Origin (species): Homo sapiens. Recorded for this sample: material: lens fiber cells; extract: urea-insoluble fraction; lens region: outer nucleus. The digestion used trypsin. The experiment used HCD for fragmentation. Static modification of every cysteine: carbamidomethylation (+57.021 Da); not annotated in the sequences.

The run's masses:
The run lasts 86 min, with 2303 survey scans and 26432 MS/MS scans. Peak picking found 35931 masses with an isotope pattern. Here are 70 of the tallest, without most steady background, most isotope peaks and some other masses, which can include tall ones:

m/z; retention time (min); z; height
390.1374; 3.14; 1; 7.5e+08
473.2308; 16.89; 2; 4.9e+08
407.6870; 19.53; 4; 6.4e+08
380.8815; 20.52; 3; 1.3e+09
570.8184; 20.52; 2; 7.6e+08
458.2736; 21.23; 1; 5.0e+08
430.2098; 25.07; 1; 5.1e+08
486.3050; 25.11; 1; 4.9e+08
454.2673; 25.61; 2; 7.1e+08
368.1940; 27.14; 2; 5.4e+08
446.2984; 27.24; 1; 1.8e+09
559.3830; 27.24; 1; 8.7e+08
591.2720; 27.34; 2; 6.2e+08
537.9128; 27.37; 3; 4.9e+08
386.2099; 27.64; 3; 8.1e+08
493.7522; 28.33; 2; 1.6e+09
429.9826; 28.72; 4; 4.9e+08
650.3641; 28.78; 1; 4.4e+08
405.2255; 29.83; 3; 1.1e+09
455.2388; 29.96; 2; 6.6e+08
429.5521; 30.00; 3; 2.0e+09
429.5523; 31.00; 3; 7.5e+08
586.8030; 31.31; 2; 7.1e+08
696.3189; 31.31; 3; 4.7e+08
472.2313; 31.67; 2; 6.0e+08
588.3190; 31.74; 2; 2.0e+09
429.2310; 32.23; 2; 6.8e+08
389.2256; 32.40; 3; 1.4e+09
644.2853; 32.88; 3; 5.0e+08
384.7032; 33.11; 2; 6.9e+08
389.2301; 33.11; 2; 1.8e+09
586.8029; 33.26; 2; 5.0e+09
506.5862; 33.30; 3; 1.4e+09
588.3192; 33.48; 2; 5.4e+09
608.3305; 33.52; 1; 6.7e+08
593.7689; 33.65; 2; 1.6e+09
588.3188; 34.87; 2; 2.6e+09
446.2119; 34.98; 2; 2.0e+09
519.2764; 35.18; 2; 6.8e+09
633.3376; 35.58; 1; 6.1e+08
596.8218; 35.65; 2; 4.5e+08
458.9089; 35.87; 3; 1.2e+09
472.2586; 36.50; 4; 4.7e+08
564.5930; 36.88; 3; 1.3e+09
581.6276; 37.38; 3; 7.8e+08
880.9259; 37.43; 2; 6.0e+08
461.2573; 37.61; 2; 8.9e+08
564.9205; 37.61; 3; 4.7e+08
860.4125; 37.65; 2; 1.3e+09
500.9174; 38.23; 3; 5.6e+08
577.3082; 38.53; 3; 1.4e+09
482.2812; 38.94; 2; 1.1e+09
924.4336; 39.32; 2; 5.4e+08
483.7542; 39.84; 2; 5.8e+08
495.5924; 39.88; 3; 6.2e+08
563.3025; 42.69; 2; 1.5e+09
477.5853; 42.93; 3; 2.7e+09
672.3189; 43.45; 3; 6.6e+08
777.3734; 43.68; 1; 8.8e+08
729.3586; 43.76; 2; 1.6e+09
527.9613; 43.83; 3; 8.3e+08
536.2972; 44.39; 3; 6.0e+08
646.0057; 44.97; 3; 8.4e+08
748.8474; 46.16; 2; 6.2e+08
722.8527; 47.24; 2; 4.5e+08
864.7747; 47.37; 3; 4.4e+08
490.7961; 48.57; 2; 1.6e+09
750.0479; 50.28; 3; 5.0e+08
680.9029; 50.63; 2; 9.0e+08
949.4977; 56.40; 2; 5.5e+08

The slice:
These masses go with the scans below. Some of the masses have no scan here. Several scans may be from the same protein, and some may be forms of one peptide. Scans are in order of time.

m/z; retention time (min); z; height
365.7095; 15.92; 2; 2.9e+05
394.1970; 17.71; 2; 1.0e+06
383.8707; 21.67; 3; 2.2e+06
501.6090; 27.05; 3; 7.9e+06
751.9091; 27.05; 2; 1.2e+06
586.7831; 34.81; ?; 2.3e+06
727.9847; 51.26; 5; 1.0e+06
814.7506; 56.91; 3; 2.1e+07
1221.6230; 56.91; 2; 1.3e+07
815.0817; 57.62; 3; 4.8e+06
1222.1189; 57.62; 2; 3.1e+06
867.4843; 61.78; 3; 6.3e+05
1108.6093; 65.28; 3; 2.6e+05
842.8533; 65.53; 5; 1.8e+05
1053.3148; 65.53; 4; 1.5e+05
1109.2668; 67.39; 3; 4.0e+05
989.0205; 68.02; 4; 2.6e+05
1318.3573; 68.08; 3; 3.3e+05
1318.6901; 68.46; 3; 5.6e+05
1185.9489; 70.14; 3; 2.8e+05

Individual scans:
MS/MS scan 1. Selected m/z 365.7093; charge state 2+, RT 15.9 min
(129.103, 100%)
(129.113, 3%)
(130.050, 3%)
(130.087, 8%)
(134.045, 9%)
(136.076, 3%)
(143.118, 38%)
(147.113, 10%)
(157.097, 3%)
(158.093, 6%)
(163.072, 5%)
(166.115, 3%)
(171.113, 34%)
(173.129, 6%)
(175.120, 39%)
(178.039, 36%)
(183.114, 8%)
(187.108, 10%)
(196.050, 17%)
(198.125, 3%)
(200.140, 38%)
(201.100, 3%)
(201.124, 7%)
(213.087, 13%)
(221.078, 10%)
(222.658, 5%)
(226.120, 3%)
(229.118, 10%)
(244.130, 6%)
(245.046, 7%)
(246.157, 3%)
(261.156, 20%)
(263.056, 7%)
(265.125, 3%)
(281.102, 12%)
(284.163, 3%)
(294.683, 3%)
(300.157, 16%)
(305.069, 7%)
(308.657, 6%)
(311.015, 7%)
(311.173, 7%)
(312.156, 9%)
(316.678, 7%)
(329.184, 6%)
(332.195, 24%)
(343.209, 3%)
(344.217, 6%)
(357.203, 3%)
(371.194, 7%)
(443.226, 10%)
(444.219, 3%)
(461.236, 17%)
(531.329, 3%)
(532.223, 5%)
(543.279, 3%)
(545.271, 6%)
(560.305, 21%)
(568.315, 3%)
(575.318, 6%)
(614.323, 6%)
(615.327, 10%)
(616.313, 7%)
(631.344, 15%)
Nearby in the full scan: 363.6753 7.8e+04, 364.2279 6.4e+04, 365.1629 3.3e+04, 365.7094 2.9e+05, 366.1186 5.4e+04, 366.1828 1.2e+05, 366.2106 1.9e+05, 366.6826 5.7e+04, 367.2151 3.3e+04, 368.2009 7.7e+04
Plausible peptides: {"VAVEAKN": "99%"}
Ions assigned: y_2 at 261.156, y_3 at 332.195, y_4 at 461.236, y_5 at 560.305, y_6 at 631.344, b_2 at 171.113, y_2-NH3 at 244.130, y_4-H2O at 443.226, y_5-NH3 at 543.279, y_6-NH3 at 614.323, a_2 at 143.118, int AVE at 300.157, int EAK-H2O at 311.173, int EAK at 329.184, int AVEA at 371.194

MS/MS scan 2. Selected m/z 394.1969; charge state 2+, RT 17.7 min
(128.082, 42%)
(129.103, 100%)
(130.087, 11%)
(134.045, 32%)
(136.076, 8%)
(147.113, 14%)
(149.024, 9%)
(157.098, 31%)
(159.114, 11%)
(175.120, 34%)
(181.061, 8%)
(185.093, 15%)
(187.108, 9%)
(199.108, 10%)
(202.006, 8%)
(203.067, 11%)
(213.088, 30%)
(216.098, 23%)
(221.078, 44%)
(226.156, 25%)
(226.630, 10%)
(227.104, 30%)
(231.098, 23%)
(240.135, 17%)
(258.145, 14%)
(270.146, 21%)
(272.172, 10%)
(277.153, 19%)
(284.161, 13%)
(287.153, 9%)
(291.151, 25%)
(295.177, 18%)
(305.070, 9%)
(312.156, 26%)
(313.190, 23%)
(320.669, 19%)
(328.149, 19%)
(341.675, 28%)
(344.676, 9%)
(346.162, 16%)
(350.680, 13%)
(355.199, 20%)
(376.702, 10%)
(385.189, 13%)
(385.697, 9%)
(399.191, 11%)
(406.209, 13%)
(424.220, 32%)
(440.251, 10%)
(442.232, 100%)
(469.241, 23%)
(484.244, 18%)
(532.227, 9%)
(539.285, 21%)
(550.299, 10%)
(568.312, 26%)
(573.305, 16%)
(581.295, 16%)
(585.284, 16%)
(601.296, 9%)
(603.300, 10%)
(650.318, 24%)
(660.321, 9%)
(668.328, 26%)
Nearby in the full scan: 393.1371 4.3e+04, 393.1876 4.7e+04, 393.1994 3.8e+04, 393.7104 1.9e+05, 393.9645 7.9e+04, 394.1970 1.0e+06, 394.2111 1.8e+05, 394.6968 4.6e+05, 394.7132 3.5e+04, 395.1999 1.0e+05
Plausible peptides: {"SPKEPET": "98%"}
Ions assigned: y_3 at 346.162, y_5 at 603.300, y_6 2+ at 350.680, b_2 at 185.093, b_3 at 313.190, b_4 at 442.232, b_5 at 539.285, b_5 2+ at 270.146, b_6 at 668.328, y_2-H2O at 231.098, y_3-H2O at 328.149, y_5-H2O at 585.284, y_6-H2O 2+ at 341.675, b_3-H2O at 295.177, b_4-H2O at 424.220, b_6-H2O at 650.318, a_2 at 157.098, precursor-H2O 2+ at 385.189, int PKE at 355.199, int KEPE at 484.244, int PKEPE at 581.295

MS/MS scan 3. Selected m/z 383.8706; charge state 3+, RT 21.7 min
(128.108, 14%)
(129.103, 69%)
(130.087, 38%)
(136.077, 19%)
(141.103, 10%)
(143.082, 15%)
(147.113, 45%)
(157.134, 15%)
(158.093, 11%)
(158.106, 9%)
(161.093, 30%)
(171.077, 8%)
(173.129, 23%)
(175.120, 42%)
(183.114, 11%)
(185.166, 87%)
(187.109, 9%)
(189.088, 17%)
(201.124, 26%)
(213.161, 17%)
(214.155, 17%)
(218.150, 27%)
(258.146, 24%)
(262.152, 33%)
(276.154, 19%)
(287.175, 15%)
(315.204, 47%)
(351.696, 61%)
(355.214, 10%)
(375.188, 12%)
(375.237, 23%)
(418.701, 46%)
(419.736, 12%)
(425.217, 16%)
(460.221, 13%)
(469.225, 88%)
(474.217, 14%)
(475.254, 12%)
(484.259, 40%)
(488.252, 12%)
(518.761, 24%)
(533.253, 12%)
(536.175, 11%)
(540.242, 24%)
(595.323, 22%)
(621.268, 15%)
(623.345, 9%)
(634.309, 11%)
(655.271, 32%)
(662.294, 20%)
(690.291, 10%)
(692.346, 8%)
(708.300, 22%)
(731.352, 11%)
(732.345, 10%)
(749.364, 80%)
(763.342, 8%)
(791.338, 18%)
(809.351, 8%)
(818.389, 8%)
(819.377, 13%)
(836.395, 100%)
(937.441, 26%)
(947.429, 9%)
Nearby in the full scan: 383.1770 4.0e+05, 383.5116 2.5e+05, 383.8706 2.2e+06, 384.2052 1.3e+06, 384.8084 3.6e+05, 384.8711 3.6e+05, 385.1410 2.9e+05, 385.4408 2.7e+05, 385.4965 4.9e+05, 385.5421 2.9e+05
Plausible peptides: {"IVTSGMREEK": "99%"}
Ions assigned: y_1 at 147.113, y_2 at 276.154, y_5 at 692.346, y_6 at 749.364, y_6 2+ at 375.188, y_7 at 836.395, y_7 2+ at 418.701, y_8 at 937.441, y_8 2+ at 469.225, y_9 2+ at 518.761, b_2 at 213.161, y_1-H2O at 129.103, y_1-NH3 at 130.087, y_2-H2O at 258.146, y_6-H2O at 731.352, y_6-NH3 at 732.345, y_7-H2O at 818.389, y_7-NH3 at 819.377, y_8-H2O 2+ at 460.221, a_2 at 185.166, int TS-CO at 161.093, int TS-H2O at 171.077, int VT-CO at 173.129, int VT-H2O at 183.114, int TS at 189.088, int VT at 201.124, int GMRE at 474.217

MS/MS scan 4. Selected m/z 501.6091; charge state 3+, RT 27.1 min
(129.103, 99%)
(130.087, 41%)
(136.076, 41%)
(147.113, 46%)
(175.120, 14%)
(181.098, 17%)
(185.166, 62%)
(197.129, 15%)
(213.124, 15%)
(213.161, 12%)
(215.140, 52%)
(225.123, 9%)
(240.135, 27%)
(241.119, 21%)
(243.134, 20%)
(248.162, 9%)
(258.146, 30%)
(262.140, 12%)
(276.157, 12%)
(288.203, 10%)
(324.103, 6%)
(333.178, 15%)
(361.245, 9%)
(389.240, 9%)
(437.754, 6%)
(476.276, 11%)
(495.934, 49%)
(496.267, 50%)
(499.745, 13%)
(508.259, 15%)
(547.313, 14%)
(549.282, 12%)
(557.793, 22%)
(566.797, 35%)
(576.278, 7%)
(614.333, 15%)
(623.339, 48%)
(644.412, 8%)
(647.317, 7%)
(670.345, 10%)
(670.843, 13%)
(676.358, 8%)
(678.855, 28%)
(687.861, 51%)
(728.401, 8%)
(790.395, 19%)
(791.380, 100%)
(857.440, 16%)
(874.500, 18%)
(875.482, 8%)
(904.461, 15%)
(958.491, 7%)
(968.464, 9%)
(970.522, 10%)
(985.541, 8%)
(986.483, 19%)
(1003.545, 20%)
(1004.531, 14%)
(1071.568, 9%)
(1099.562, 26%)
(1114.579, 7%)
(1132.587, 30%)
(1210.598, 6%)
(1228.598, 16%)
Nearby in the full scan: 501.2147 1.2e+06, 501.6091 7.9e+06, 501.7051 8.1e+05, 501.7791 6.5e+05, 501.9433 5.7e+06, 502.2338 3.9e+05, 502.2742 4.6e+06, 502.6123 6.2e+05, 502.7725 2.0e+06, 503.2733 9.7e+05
Plausible peptides: {"KEIEETERVLEK": "99%"}
Ions assigned: y_1 at 147.113, y_2 at 276.157, y_3 at 389.240, y_5 at 644.412, y_7 at 874.500, y_7 2+ at 437.754, y_8 at 1003.545, y_9 at 1132.587, y_9 2+ at 566.797, y_10 2+ at 623.339, y_11 2+ at 687.861, b_2 at 258.146, b_8 2+ at 508.259, b_9 at 1114.579, b_9 2+ at 557.793, b_10 2+ at 614.333, b_11 2+ at 678.855, y_1-H2O at 129.103, y_1-NH3 at 130.087, y_8-H2O at 985.541, b_2-H2O at 240.135, b_2-NH3 at 241.119, b_8-NH3 2+ at 499.745, b_9-NH3 2+ at 549.282, b_11-NH3 2+ at 670.345, precursor-NH3 3+ at 495.934, int VL-CO at 185.166, int VL at 213.161, int EI-CO at 215.140, int EI-H2O at 225.123, int EI at 243.134, precursor-NH3 3+ isotope at 496.267, b_11-NH3 2+ isotope at 670.843

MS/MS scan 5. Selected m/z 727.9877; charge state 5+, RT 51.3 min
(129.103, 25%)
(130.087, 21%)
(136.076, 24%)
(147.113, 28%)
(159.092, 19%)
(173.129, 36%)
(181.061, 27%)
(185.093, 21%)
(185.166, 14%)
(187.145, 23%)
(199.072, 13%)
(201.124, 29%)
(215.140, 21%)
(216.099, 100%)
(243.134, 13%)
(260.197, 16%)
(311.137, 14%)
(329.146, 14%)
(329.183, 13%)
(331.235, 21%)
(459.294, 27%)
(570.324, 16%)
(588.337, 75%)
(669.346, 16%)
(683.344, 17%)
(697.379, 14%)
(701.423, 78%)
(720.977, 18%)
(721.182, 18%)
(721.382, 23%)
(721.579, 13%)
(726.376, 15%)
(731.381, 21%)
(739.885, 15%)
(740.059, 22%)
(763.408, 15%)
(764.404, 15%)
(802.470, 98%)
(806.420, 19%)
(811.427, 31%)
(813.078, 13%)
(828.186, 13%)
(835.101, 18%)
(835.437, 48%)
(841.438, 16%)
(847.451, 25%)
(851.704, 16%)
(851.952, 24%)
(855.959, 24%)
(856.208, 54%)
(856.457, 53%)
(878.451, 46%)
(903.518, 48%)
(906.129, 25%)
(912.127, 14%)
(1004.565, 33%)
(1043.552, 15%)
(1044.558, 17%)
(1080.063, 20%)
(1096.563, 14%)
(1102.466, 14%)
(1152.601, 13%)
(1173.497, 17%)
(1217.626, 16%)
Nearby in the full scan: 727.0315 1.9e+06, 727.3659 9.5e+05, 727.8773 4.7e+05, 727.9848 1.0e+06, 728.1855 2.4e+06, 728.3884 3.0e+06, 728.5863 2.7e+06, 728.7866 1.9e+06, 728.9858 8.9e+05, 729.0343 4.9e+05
Plausible peptides: {"SQLEEGREVLSHLQAQ[Deamidated]RVELQAQTTTLEQAIK picked at isotope +1": "45%", "SQLEEGREVLSHLQAQ[Deamidated]RVELQ[Deamidated]AQTTTLEQAIK": "10%", "SQLEEGREVLSHLQ[Deamidated]AQRVELQ[Deamidated]AQTTTLEQAIK": "10%", "SQLEEGREVLSHLQAQ[Deamidated]RVELQAQ[Deamidated]TTTLEQAIK": "5%"}
Ions assigned (first sequence): y_1 at 147.113, y_2 at 260.197, y_3 at 331.235, y_4 at 459.294, y_5 at 588.337, y_6 at 701.423, y_7 at 802.470, y_8 at 903.518, y_9 at 1004.565, b_2 at 216.099, b_3 at 329.183, b_12 2+ at 683.344, b_13 2+ at 739.885, b_20 2+ at 1152.601, b_21 3+ at 811.427, b_22 3+ at 835.101, y_1-H2O at 129.103, y_1-NH3 at 130.087, y_5-H2O at 570.324, b_2-NH3 at 199.072, int LS-CO at 173.129, int TL-CO at 187.145, int LS at 201.124, int TL at 215.140, int LE at 243.134, int QAQ[Deamidated] at 329.146, b_22 3+ isotope at 835.437

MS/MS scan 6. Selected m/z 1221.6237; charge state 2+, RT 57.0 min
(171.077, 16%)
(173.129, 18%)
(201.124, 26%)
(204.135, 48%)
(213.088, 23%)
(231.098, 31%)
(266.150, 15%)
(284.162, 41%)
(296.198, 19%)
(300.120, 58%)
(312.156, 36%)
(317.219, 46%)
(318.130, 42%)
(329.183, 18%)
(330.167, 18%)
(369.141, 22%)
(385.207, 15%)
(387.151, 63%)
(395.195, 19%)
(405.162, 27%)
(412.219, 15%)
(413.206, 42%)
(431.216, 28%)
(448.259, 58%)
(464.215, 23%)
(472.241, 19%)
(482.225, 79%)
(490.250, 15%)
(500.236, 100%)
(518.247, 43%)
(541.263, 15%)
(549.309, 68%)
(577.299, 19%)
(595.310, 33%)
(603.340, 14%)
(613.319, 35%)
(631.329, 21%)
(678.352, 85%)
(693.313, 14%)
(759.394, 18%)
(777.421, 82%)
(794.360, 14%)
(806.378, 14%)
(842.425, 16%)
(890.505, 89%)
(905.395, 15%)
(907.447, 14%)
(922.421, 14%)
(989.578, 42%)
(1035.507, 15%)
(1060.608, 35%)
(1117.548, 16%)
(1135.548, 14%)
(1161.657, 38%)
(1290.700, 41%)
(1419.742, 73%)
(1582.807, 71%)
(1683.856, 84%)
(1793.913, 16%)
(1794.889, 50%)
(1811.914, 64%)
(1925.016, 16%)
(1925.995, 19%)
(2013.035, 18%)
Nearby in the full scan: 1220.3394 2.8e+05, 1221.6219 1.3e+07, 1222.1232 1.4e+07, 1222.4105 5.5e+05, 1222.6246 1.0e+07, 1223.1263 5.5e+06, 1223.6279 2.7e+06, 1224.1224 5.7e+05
Plausible peptides: {"ISTESIQTYEETAVIVETMIGK": "99%"}
Ions assigned: y_2 at 204.135, y_3 at 317.219, y_4 at 448.259, y_5 at 549.309, y_6 at 678.352, y_7 at 777.421, y_8 at 890.505, y_9 at 989.578, y_10 at 1060.608, y_11 at 1161.657, y_12 at 1290.700, y_13 at 1419.742, y_14 at 1582.807, y_15 at 1683.856, y_15 2+ at 842.425, y_16 at 1811.914, y_17 at 1925.016, b_2 at 201.124, b_4 at 431.216, b_5 at 518.247, b_6 at 631.329, b_7 at 759.394, y_16-H2O at 1793.913, y_16-NH3 at 1794.889, b_3-H2O at 284.162, b_4-H2O at 413.206, b_5-H2O at 500.236, b_6-H2O at 613.319, a_2 at 173.129, a_5 at 490.250, a_6 at 603.340, int TE-H2O at 213.088, int TE at 231.098, int STE-H2O at 300.120, int ESI-H2O at 312.156, int STE at 318.130, int SIQ at 329.183, int ESI at 330.167, int STES at 405.162

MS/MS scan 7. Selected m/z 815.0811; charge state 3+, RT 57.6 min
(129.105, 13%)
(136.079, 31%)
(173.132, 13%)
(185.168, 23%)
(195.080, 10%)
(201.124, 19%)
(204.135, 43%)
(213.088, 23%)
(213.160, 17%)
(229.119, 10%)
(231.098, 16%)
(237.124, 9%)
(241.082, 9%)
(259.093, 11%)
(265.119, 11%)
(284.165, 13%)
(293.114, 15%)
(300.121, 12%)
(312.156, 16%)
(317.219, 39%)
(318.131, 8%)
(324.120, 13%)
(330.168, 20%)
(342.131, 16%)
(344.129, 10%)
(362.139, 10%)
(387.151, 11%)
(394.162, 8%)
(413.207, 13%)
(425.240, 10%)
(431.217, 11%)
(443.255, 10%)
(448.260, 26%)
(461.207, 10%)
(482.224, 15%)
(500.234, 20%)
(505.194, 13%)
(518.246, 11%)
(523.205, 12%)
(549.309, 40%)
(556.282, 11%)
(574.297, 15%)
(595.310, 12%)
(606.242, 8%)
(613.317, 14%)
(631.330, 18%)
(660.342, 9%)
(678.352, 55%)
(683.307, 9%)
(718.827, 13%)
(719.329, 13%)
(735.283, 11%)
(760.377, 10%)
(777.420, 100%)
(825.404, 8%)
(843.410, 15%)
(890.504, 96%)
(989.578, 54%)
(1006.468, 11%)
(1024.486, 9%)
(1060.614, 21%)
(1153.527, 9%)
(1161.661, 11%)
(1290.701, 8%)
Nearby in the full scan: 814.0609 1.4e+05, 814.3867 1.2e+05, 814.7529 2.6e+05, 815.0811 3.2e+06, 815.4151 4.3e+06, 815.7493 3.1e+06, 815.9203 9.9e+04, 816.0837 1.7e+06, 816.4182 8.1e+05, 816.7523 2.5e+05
Relative to scan 6, this peptide measures about 0.99 Da heavier. The peaks in common include that scan's y_5, y_6, y_7, y_8, y_9, y_10, y_11 and y_12. Shifted by that mass: scan 6's b_7 to 760.377.
Plausible peptides: {"ISTESIQ[Deamidated]TYEETAVIVETMIGK": "98%"}
Ions assigned: y_2 at 204.135, y_3 at 317.219, y_4 at 448.260, y_5 at 549.309, y_6 at 678.352, y_7 at 777.420, y_8 at 890.504, y_9 at 989.578, y_10 at 1060.614, y_11 at 1161.661, y_12 at 1290.701, b_2 at 201.124, b_4 at 431.217, b_5 at 518.246, b_6 at 631.330, b_7 at 760.377, b_9 at 1024.486, b_10 at 1153.527, y_6-H2O at 660.342, b_3-H2O at 284.165, b_4-H2O at 413.207, b_5-H2O at 500.234, b_6-H2O at 613.317, b_8-H2O at 843.410, b_9-H2O at 1006.468, int TE-H2O at 213.088, int VI at 213.160, int VE at 229.119, int TE at 231.098, int TY-CO at 237.124, int EE-H2O at 241.082, int EE at 259.093, int TY at 265.119, int YE at 293.114, int STE-H2O at 300.121, int ESI-H2O at 312.156, int STE at 318.131, int ESI at 330.168, int ETM-H2O at 344.129, int ETM at 362.139, int Q[Deamidated]TY at 394.162, int VETM at 461.207, int Q[Deamidated]TYE at 523.205, immonium Y at 136.079

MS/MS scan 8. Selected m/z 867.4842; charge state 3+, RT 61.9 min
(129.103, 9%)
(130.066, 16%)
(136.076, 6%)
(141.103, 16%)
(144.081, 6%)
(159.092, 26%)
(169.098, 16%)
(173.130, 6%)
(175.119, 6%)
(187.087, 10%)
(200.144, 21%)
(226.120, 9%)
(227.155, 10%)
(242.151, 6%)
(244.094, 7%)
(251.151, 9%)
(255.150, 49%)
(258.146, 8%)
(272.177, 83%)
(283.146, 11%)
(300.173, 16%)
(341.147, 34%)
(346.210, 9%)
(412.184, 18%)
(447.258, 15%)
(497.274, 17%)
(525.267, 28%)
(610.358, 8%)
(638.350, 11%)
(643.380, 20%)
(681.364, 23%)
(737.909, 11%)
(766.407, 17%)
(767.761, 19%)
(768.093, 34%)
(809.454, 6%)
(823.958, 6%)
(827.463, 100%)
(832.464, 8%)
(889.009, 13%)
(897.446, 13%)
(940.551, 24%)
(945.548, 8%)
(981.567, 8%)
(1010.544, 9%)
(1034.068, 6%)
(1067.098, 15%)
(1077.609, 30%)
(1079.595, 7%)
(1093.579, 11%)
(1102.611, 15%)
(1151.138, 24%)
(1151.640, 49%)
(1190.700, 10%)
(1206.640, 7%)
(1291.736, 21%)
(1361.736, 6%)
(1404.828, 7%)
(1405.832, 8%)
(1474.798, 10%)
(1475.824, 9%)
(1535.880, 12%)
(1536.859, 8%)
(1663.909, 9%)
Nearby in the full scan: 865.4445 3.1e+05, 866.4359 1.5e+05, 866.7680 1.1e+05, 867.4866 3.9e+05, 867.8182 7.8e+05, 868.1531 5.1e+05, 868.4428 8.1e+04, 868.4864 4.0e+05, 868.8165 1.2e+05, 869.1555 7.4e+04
Plausible peptides: {"WLPAGDALLQMITIHLPSPVTAQK": "99%"}
Ions assigned: y_3 at 346.210, y_4 at 447.258, y_6 at 643.380, y_8 at 827.463, y_9 at 940.551, y_10 at 1077.609, y_11 at 1190.700, y_12 at 1291.736, y_13 at 1404.828, y_14 at 1535.880, y_15 at 1663.909, y_15 2+ at 832.464, y_16 2+ at 889.009, y_17 2+ at 945.548, y_20 2+ at 1067.098, y_21 2+ at 1102.611, y_22 2+ at 1151.138, y_22 3+ at 767.761, b_2 at 300.173, y_1-H2O at 129.103, y_2-NH3 at 258.146, y_8-H2O at 809.454, y_15-NH3 2+ at 823.958, a_2 at 272.177, int PA-CO at 141.103, int PA at 169.098, int PAG at 226.120, int LQ at 242.151, int AGD at 244.094, int IH at 251.151, int PAGD at 341.147, int PAGDA at 412.184, int PVTAQ at 497.274, int PAGDAL at 525.267, immonium W at 159.092, y_22 3+ isotope at 768.093, y_22 2+ isotope at 1151.640, y_13 isotope at 1405.832

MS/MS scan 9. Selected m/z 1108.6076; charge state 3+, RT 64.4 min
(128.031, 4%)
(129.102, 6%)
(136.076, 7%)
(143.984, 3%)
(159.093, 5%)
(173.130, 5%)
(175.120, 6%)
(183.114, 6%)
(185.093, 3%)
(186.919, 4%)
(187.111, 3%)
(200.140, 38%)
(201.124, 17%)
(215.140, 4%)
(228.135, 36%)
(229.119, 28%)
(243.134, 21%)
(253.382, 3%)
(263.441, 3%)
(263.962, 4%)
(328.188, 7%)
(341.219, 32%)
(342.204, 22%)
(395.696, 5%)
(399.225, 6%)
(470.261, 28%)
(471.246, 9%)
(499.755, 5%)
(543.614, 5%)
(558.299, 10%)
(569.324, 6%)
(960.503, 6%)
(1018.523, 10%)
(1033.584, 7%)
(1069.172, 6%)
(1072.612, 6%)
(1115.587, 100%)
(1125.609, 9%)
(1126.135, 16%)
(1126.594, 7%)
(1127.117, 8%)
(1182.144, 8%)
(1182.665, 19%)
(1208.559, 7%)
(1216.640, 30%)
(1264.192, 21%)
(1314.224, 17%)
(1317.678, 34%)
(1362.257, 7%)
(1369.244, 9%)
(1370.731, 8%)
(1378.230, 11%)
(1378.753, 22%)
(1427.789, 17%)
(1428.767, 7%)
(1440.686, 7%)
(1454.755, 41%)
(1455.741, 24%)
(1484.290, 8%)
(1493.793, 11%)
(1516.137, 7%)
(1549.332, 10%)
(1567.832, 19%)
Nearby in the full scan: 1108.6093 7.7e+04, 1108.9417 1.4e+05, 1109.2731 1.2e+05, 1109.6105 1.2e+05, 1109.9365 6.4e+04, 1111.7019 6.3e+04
Plausible peptides: {"NLLEVQTYISILQQIIHTTPPASIVTSGMR": "90%"}
Ions assigned: y_1 at 175.120, y_10 at 1018.523, y_11 at 1115.587, y_11 2+ at 558.299, y_12 at 1216.640, y_13 at 1317.678, y_14 at 1454.755, y_15 at 1567.832, y_21 2+ at 1125.609, y_22 2+ at 1182.144, y_24 2+ at 1314.224, y_25 2+ at 1378.230, y_26 2+ at 1427.789, b_2 at 228.135, b_3 at 341.219, b_4 at 470.261, b_5 at 569.324, y_18-NH3 2+ at 960.503, y_25-H2O 2+ at 1369.244, b_12-NH3 at 1370.731, b_25-NH3 2+ at 1378.753, a_2 at 200.140, int IS-CO at 173.130, int IS-H2O at 183.114, int IS at 201.124, int LE-CO at 215.140, int EV at 229.119, int LE at 243.134, int LEV at 342.204, immonium Y at 136.076

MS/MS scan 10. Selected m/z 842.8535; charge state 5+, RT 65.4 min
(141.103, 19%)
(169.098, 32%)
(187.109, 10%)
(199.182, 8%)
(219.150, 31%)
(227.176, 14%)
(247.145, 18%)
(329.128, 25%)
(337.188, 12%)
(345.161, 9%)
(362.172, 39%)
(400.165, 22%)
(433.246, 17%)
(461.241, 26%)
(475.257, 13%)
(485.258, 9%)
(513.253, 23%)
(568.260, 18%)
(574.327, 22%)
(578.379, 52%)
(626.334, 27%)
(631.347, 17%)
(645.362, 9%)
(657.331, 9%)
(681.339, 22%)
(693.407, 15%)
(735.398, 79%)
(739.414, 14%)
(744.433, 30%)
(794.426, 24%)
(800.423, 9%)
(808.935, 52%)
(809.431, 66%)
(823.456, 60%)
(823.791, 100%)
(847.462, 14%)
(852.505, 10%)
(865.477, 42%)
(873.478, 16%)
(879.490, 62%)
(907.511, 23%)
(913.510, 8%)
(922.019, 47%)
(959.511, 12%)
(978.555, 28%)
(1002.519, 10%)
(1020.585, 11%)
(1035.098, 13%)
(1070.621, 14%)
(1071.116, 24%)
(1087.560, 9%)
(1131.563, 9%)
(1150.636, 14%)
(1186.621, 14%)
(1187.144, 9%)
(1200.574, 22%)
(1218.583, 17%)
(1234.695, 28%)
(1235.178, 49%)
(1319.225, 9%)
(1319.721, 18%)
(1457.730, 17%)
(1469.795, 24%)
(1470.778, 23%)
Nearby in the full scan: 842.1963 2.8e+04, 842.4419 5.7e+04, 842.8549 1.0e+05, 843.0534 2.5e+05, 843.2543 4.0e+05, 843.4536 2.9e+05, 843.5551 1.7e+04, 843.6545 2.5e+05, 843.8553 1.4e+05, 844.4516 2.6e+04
Plausible peptides: {"FVDVLGLEEESLGSVPAPACALLLLFPLTAQHEN[Deamidated]FRKK": "98%"}
Ions assigned: y_4 at 578.379, y_5 at 693.407, y_7 at 959.511, y_8 at 1087.560, y_12 at 1469.795, y_12 2+ at 735.398, y_13 2+ at 808.935, y_14 2+ at 865.477, y_15 2+ at 922.019, y_16 2+ at 978.555, y_17 2+ at 1035.098, y_18 2+ at 1070.621, y_19 2+ at 1150.636, y_21 2+ at 1234.695, y_21 3+ at 823.456, y_23 3+ at 879.490, b_2 at 247.145, b_3 at 362.172, b_4 at 461.241, b_5 at 574.327, b_6 at 631.347, b_7 at 744.433, b_8 at 873.478, b_9 at 1002.519, b_10 at 1131.563, b_11 at 1218.583, y_13-NH3 2+ at 800.423, y_15-NH3 2+ at 913.510, b_11-H2O at 1200.574, b_14-H2O at 1457.730, a_2 at 219.150, a_4 at 433.246, int PA-CO at 141.103, int PA at 169.098, int SV at 187.109, int LL-CO at 199.182, int LL at 227.176, int PAC at 329.128, int PAPA at 337.188, int CAL at 345.161, int APAC at 400.165, int PACAL at 513.253, int PAPACA at 568.260, int PACALL at 626.334, y_13 2+ isotope at 809.431, y_21 3+ isotope at 823.791, y_18 2+ isotope at 1071.116

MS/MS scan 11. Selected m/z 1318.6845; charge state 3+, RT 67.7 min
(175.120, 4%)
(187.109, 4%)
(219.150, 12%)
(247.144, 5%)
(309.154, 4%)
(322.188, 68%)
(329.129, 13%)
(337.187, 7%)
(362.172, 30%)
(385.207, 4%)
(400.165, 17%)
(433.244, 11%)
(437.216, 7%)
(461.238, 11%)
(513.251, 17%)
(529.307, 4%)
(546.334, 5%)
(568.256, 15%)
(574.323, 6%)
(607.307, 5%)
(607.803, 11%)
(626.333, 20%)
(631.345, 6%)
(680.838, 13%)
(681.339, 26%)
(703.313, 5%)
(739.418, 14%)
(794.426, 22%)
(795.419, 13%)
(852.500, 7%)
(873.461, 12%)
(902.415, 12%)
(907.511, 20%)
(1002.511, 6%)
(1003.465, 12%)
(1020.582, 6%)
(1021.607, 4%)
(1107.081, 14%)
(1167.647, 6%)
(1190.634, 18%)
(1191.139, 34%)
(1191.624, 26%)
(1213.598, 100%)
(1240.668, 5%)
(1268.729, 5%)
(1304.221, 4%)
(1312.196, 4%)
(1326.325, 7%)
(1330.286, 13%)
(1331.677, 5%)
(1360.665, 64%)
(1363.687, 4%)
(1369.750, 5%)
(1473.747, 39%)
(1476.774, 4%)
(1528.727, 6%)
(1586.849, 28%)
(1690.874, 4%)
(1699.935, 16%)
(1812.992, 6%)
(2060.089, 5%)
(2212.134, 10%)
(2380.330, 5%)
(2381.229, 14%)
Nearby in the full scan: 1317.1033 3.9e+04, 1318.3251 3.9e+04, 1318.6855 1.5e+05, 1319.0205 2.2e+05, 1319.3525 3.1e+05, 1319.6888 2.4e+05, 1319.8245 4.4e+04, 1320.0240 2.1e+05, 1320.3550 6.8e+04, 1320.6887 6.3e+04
Compared with scan 10, this peptide measures about 256.20 Da lighter. The peaks in common include that scan's b_2, b_3, b_4, b_5, b_6, b_8 and b_9. Shifted by that mass, divided by the ion's charge: scan 10's y_4 to 322.188 (y_2 here), y_5 to 437.216 (y_3 here), y_7 to 703.313 (y_5 here), y_12 to 1213.598 (y_10 here), y_12 2+ to 607.307 (y_10 2+ here).
Plausible peptides: {"FVDVLGLEEESLGSVPAPACALLLLFPLTAQHEN[Deamidated]FR": "99%"}
Ions assigned: y_1 at 175.120, y_2 at 322.188, y_3 at 437.216, y_5 at 703.313, y_7 at 902.415, y_8 at 1003.465, y_10 at 1213.598, y_10 2+ at 607.307, y_11 at 1360.665, y_11 2+ at 680.838, y_12 at 1473.747, y_13 at 1586.849, y_14 at 1699.935, y_15 at 1812.992, y_19 at 2212.134, y_21 2+ at 1190.634, y_24 2+ at 1312.196, y_27 2+ at 1476.774, y_31 2+ at 1690.874, b_2 at 247.144, b_3 at 362.172, b_4 at 461.238, b_5 at 574.323, b_6 at 631.345, b_8 at 873.461, b_9 at 1002.511, b_12 at 1331.677, a_2 at 219.150, a_4 at 433.244, a_5 at 546.334, int SV at 187.109, int PAC at 329.129, int PAPA at 337.187, int DVLG at 385.207, int APAC at 400.165, int PACAL at 513.251, int PAPACA at 568.256, int PACALL at 626.333, y_21 2+ isotope at 1191.139

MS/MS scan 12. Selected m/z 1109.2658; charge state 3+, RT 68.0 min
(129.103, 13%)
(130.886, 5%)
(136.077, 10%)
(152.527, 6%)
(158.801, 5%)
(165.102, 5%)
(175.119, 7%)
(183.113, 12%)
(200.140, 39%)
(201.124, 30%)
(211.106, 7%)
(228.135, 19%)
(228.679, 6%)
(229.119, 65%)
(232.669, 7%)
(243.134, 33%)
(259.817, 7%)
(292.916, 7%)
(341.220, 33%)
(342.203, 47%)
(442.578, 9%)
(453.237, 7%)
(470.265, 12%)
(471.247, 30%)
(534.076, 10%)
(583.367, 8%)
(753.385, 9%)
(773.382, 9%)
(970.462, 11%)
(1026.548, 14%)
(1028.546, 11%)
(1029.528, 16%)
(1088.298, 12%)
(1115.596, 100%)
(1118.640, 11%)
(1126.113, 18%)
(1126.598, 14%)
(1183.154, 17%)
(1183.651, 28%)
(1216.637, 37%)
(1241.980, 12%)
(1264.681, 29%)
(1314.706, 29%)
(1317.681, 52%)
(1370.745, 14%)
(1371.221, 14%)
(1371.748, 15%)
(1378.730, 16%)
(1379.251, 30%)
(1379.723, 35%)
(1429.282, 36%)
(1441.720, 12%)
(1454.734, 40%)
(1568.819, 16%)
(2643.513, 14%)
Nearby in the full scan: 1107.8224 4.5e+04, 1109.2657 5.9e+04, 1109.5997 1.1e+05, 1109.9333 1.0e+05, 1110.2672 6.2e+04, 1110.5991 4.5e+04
Compared with scan 9, this peptide measures about 1.97 Da heavier. Recurring here: scan 9's b_2, b_3, b_4, y_1, y_11, y_12, y_13 and y_14. Moved by the same mass, divided by the ion's charge: that scan's y_21 2+ to 1126.598, y_22 2+ to 1183.154.
Plausible peptides: {"NLLEVQTYISILQ[Deamidated]Q[Deamidated]IIHTTPPASIVTSGMR": "65%"}
Ions assigned: y_1 at 175.119, y_11 at 1115.596, y_12 at 1216.637, y_13 at 1317.681, y_14 at 1454.734, y_19 2+ at 1026.548, y_21 2+ at 1126.598, y_22 2+ at 1183.154, y_23 2+ at 1264.681, y_25 2+ at 1379.251, b_2 at 228.135, b_3 at 341.220, b_4 at 470.265, b_2-NH3 at 211.106, b_4-NH3 at 453.237, b_12-NH3 at 1370.745, a_2 at 200.140, int IS-H2O at 183.113, int IS at 201.124, int EV at 229.119, int LE at 243.134, int LEV at 342.203, immonium Y at 136.077, y_22 2+ isotope at 1183.651, b_12-NH3 isotope at 1371.748

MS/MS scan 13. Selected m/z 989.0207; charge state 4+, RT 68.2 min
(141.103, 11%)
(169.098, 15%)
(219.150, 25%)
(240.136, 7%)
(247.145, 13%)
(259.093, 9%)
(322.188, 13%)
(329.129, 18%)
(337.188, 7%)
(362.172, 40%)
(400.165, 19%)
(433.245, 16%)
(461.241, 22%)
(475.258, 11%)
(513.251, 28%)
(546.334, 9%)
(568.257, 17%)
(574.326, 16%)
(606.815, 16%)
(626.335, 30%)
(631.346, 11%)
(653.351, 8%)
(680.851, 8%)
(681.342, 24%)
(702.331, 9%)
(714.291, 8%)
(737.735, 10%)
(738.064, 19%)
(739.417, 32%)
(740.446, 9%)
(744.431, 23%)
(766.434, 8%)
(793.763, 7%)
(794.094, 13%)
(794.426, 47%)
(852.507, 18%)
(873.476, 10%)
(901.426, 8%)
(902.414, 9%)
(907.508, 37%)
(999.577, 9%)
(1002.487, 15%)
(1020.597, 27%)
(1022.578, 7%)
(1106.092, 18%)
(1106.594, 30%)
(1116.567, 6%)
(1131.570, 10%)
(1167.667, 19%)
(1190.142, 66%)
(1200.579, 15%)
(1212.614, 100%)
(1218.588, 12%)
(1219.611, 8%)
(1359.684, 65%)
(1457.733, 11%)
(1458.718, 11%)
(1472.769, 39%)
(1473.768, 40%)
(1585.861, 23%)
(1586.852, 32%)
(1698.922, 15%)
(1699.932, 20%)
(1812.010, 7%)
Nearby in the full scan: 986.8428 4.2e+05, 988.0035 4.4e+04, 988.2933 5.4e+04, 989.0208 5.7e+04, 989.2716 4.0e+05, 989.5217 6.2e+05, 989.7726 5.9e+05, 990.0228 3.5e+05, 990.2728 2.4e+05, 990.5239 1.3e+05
Compared with scan 11, this peptide measures about 0.98 Da lighter. Recurring here: scan 11's b_2, b_3, b_4, b_5, b_6, b_8 and y_2. Moved by the same mass, divided by the ion's charge: that scan's y_5 to 702.331, y_7 to 901.426, y_8 to 1002.487, y_10 to 1212.614, y_10 2+ to 606.815.
Plausible peptides: {"FVDVLGLEEESLGSVPAPACALLLLFPLTAQHENFR": "99%"}
Ions assigned: y_2 at 322.188, y_5 at 702.331, y_7 at 901.426, y_8 at 1002.487, y_10 at 1212.614, y_10 2+ at 606.815, y_11 at 1359.684, y_12 at 1472.769, y_13 at 1585.861, y_14 at 1698.922, y_15 at 1812.010, y_19 2+ at 1106.092, y_19 3+ at 737.735, y_21 2+ at 1190.142, y_21 3+ at 793.763, b_2 at 247.145, b_3 at 362.172, b_4 at 461.241, b_5 at 574.326, b_6 at 631.346, b_7 at 744.431, b_8 at 873.476, b_10 at 1131.570, b_11 at 1218.588, b_11-H2O at 1200.579, b_14-H2O at 1457.733, a_2 at 219.150, a_4 at 433.245, a_5 at 546.334, int PA-CO at 141.103, int PA at 169.098, int APA at 240.136, int EE at 259.093, int PAC at 329.129, int PAPA at 337.188, int APAC at 400.165, int PACAL at 513.251, int PAPACA at 568.257, int PACALL at 626.335, y_19 3+ isotope at 738.064, y_21 3+ isotope at 794.094, y_19 2+ isotope at 1106.594, y_12 isotope at 1473.768, y_13 isotope at 1586.852, y_14 isotope at 1699.932

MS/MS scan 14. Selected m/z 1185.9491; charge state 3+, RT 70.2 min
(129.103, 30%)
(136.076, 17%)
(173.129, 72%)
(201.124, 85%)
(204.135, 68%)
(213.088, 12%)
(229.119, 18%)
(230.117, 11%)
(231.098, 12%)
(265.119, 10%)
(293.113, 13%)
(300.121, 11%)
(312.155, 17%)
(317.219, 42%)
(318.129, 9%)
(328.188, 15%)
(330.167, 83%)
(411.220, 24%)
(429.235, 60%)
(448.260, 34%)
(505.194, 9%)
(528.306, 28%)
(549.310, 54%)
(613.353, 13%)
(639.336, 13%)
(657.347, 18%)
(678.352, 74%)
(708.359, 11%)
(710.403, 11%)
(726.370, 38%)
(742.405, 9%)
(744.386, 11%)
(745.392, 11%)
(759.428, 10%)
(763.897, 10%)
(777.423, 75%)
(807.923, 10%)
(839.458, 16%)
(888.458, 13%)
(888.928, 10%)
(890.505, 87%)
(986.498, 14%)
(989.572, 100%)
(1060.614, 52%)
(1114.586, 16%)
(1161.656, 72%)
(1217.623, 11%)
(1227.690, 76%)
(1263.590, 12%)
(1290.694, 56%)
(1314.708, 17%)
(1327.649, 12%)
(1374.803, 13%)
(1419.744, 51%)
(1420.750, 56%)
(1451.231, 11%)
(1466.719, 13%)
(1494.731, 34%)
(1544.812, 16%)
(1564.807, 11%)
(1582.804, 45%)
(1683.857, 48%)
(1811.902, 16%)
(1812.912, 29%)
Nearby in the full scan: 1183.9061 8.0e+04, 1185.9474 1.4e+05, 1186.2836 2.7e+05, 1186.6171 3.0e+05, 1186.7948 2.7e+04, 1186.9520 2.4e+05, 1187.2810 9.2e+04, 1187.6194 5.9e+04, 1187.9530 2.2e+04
Against scan 6, this peptide measures about 1113.59 Da heavier. The peaks in common include scan 6's y_9, y_10, y_11, y_12, y_13, y_14, y_15 and y_16. Moved by the same mass: that scan's b_2 to 1314.708 (b_12 here), b_4 to 1544.812 (b_14 here).
Plausible peptides: {"TVEVVESIEKISTESIQTYEETAVIVETMIGK": "99%"}
Ions assigned: y_2 at 204.135, y_3 at 317.219, y_4 at 448.260, y_5 at 549.310, y_6 at 678.352, y_7 at 777.423, y_8 at 890.505, y_9 at 989.572, y_10 at 1060.614, y_11 at 1161.656, y_12 at 1290.694, y_13 at 1419.744, y_14 at 1582.804, y_15 at 1683.857, y_16 at 1811.902, b_2 at 201.124, b_3 at 330.167, b_4 at 429.235, b_5 at 528.306, b_6 at 657.347, b_7 at 744.386, b_9 at 986.498, b_11 at 1227.690, b_12 at 1314.708, b_14 at 1544.812, y_1-H2O at 129.103, y_14-H2O at 1564.807, b_3-H2O at 312.155, b_4-H2O at 411.220, b_6-H2O at 639.336, b_7-H2O at 726.370, b_8-H2O at 839.458, b_14-H2O 2+ at 763.897, a_2 at 173.129, int TE-H2O at 213.088, int VE at 229.119, int QT at 230.117, int TE at 231.098, int TY at 265.119, int YE at 293.113, int STE-H2O at 300.121, int STE at 318.129, int VEV at 328.188, immonium Y at 136.076, y_13 isotope at 1420.750, y_16 isotope at 1812.912

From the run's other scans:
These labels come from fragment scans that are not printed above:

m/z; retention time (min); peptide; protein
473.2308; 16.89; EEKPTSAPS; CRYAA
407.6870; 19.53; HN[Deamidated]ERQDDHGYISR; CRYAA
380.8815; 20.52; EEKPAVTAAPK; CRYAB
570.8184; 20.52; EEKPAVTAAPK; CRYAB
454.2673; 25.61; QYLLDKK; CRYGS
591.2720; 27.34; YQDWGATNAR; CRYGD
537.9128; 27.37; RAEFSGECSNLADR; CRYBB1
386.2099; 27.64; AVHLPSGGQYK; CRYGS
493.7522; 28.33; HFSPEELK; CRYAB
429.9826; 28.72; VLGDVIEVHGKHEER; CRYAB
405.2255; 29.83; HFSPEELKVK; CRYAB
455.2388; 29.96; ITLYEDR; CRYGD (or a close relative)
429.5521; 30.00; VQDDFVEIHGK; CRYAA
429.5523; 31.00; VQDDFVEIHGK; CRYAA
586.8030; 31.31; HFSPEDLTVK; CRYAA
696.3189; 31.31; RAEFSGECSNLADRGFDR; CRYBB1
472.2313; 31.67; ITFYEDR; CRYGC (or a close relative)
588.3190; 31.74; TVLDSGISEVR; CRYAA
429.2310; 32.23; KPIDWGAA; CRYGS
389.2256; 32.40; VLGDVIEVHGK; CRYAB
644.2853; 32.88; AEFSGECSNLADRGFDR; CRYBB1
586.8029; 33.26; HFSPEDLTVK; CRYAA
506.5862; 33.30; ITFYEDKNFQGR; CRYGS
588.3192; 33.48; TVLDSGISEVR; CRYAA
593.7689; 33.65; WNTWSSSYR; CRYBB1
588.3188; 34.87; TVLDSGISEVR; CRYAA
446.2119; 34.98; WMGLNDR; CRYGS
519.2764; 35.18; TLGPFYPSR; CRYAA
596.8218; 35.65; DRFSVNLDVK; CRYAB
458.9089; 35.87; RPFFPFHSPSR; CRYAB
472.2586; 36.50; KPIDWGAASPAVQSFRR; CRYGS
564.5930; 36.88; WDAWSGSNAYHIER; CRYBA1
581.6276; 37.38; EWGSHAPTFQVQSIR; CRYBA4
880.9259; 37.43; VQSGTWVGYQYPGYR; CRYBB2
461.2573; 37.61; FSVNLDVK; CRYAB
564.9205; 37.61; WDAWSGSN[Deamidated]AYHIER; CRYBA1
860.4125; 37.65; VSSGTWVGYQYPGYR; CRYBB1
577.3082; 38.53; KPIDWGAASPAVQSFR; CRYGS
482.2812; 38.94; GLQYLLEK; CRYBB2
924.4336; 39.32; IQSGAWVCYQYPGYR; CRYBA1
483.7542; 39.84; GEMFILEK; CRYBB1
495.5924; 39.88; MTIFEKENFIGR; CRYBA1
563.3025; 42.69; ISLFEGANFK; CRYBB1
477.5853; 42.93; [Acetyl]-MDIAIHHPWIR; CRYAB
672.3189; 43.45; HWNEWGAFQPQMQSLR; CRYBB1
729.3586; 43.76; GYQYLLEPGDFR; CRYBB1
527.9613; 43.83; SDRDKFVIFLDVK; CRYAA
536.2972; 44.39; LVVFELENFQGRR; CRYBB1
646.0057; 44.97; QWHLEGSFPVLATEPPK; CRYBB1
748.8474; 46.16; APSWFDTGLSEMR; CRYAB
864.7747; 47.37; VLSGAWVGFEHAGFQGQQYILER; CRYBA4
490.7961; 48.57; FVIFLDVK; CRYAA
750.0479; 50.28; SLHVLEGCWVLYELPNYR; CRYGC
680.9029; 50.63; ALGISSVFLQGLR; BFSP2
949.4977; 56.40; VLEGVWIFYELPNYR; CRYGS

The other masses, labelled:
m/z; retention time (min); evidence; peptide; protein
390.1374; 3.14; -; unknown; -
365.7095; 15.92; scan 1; VAVEAKN; EEF2
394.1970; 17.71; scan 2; SPKEPET; BFSP1
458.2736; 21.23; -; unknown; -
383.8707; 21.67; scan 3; IVTSGMREEK; BFSP1
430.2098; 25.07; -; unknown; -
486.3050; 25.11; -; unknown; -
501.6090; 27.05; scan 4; KEIEETERVLEK; BFSP1
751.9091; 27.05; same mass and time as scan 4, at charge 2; KEIEETERVLEK; BFSP1
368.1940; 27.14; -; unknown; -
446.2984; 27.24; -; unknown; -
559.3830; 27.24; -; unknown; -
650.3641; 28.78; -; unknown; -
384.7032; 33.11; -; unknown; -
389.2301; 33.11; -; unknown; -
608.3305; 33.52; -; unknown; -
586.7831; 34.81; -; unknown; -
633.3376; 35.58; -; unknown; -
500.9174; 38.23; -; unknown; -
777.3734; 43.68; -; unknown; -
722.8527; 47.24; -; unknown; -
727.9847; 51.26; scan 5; SQLEEGREVLSHLQAQ[Deamidated]RVELQAQTTTLEQAIK picked at isotope +1 (only a guess); BFSP1, if the peptide is right
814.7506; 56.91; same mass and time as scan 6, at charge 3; ISTESIQTYEETAVIVETMIGK; BFSP1
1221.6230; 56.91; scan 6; ISTESIQTYEETAVIVETMIGK; BFSP1
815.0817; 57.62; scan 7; ISTESIQ[Deamidated]TYEETAVIVETMIGK; BFSP1
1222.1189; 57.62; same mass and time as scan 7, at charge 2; ISTESIQ[Deamidated]TYEETAVIVETMIGK; BFSP1
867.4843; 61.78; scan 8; WLPAGDALLQMITIHLPSPVTAQK; EEF2
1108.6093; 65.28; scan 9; NLLEVQTYISILQQIIHTTPPASIVTSGMR; BFSP1
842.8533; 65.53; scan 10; FVDVLGLEEESLGSVPAPACALLLLFPLTAQHEN[Deamidated]FRKK; UCHL1
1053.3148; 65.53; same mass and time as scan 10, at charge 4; FVDVLGLEEESLGSVPAPACALLLLFPLTAQHEN[Deamidated]FRKK; UCHL1
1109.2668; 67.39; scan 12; NLLEVQTYISILQ[Deamidated]Q[Deamidated]IIHTTPPASIVTSGMR (uncertain); BFSP1, if the peptide is right
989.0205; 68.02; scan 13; FVDVLGLEEESLGSVPAPACALLLLFPLTAQHENFR; UCHL1
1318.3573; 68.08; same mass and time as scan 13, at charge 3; FVDVLGLEEESLGSVPAPACALLLLFPLTAQHENFR; UCHL1
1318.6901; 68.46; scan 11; FVDVLGLEEESLGSVPAPACALLLLFPLTAQHEN[Deamidated]FR; UCHL1
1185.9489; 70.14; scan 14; TVEVVESIEKISTESIQTYEETAVIVETMIGK; BFSP1

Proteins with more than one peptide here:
- Scans 1 and 8: 2 peptides of Elongation factor 2 (EEF2, P13639). These scans cover residues 343-366 and 507-513 of its 858 residues.
- Scans 2, 3, 4, 6, 7, 9 and 14: 6 peptides of Filensin (BFSP1, Q12934). These scans cover residues 179-211, 276-287, 454-460 and 621-652 of its 665 residues. Scans 5 and 12 may belong here too.
- Scans 10, 11 and 13: 2 peptides of Ubiquitin carboxyl-terminal hydrolase isozyme L1 (UCHL1, P09936). These scans cover residues 28-65 of its 223 residues.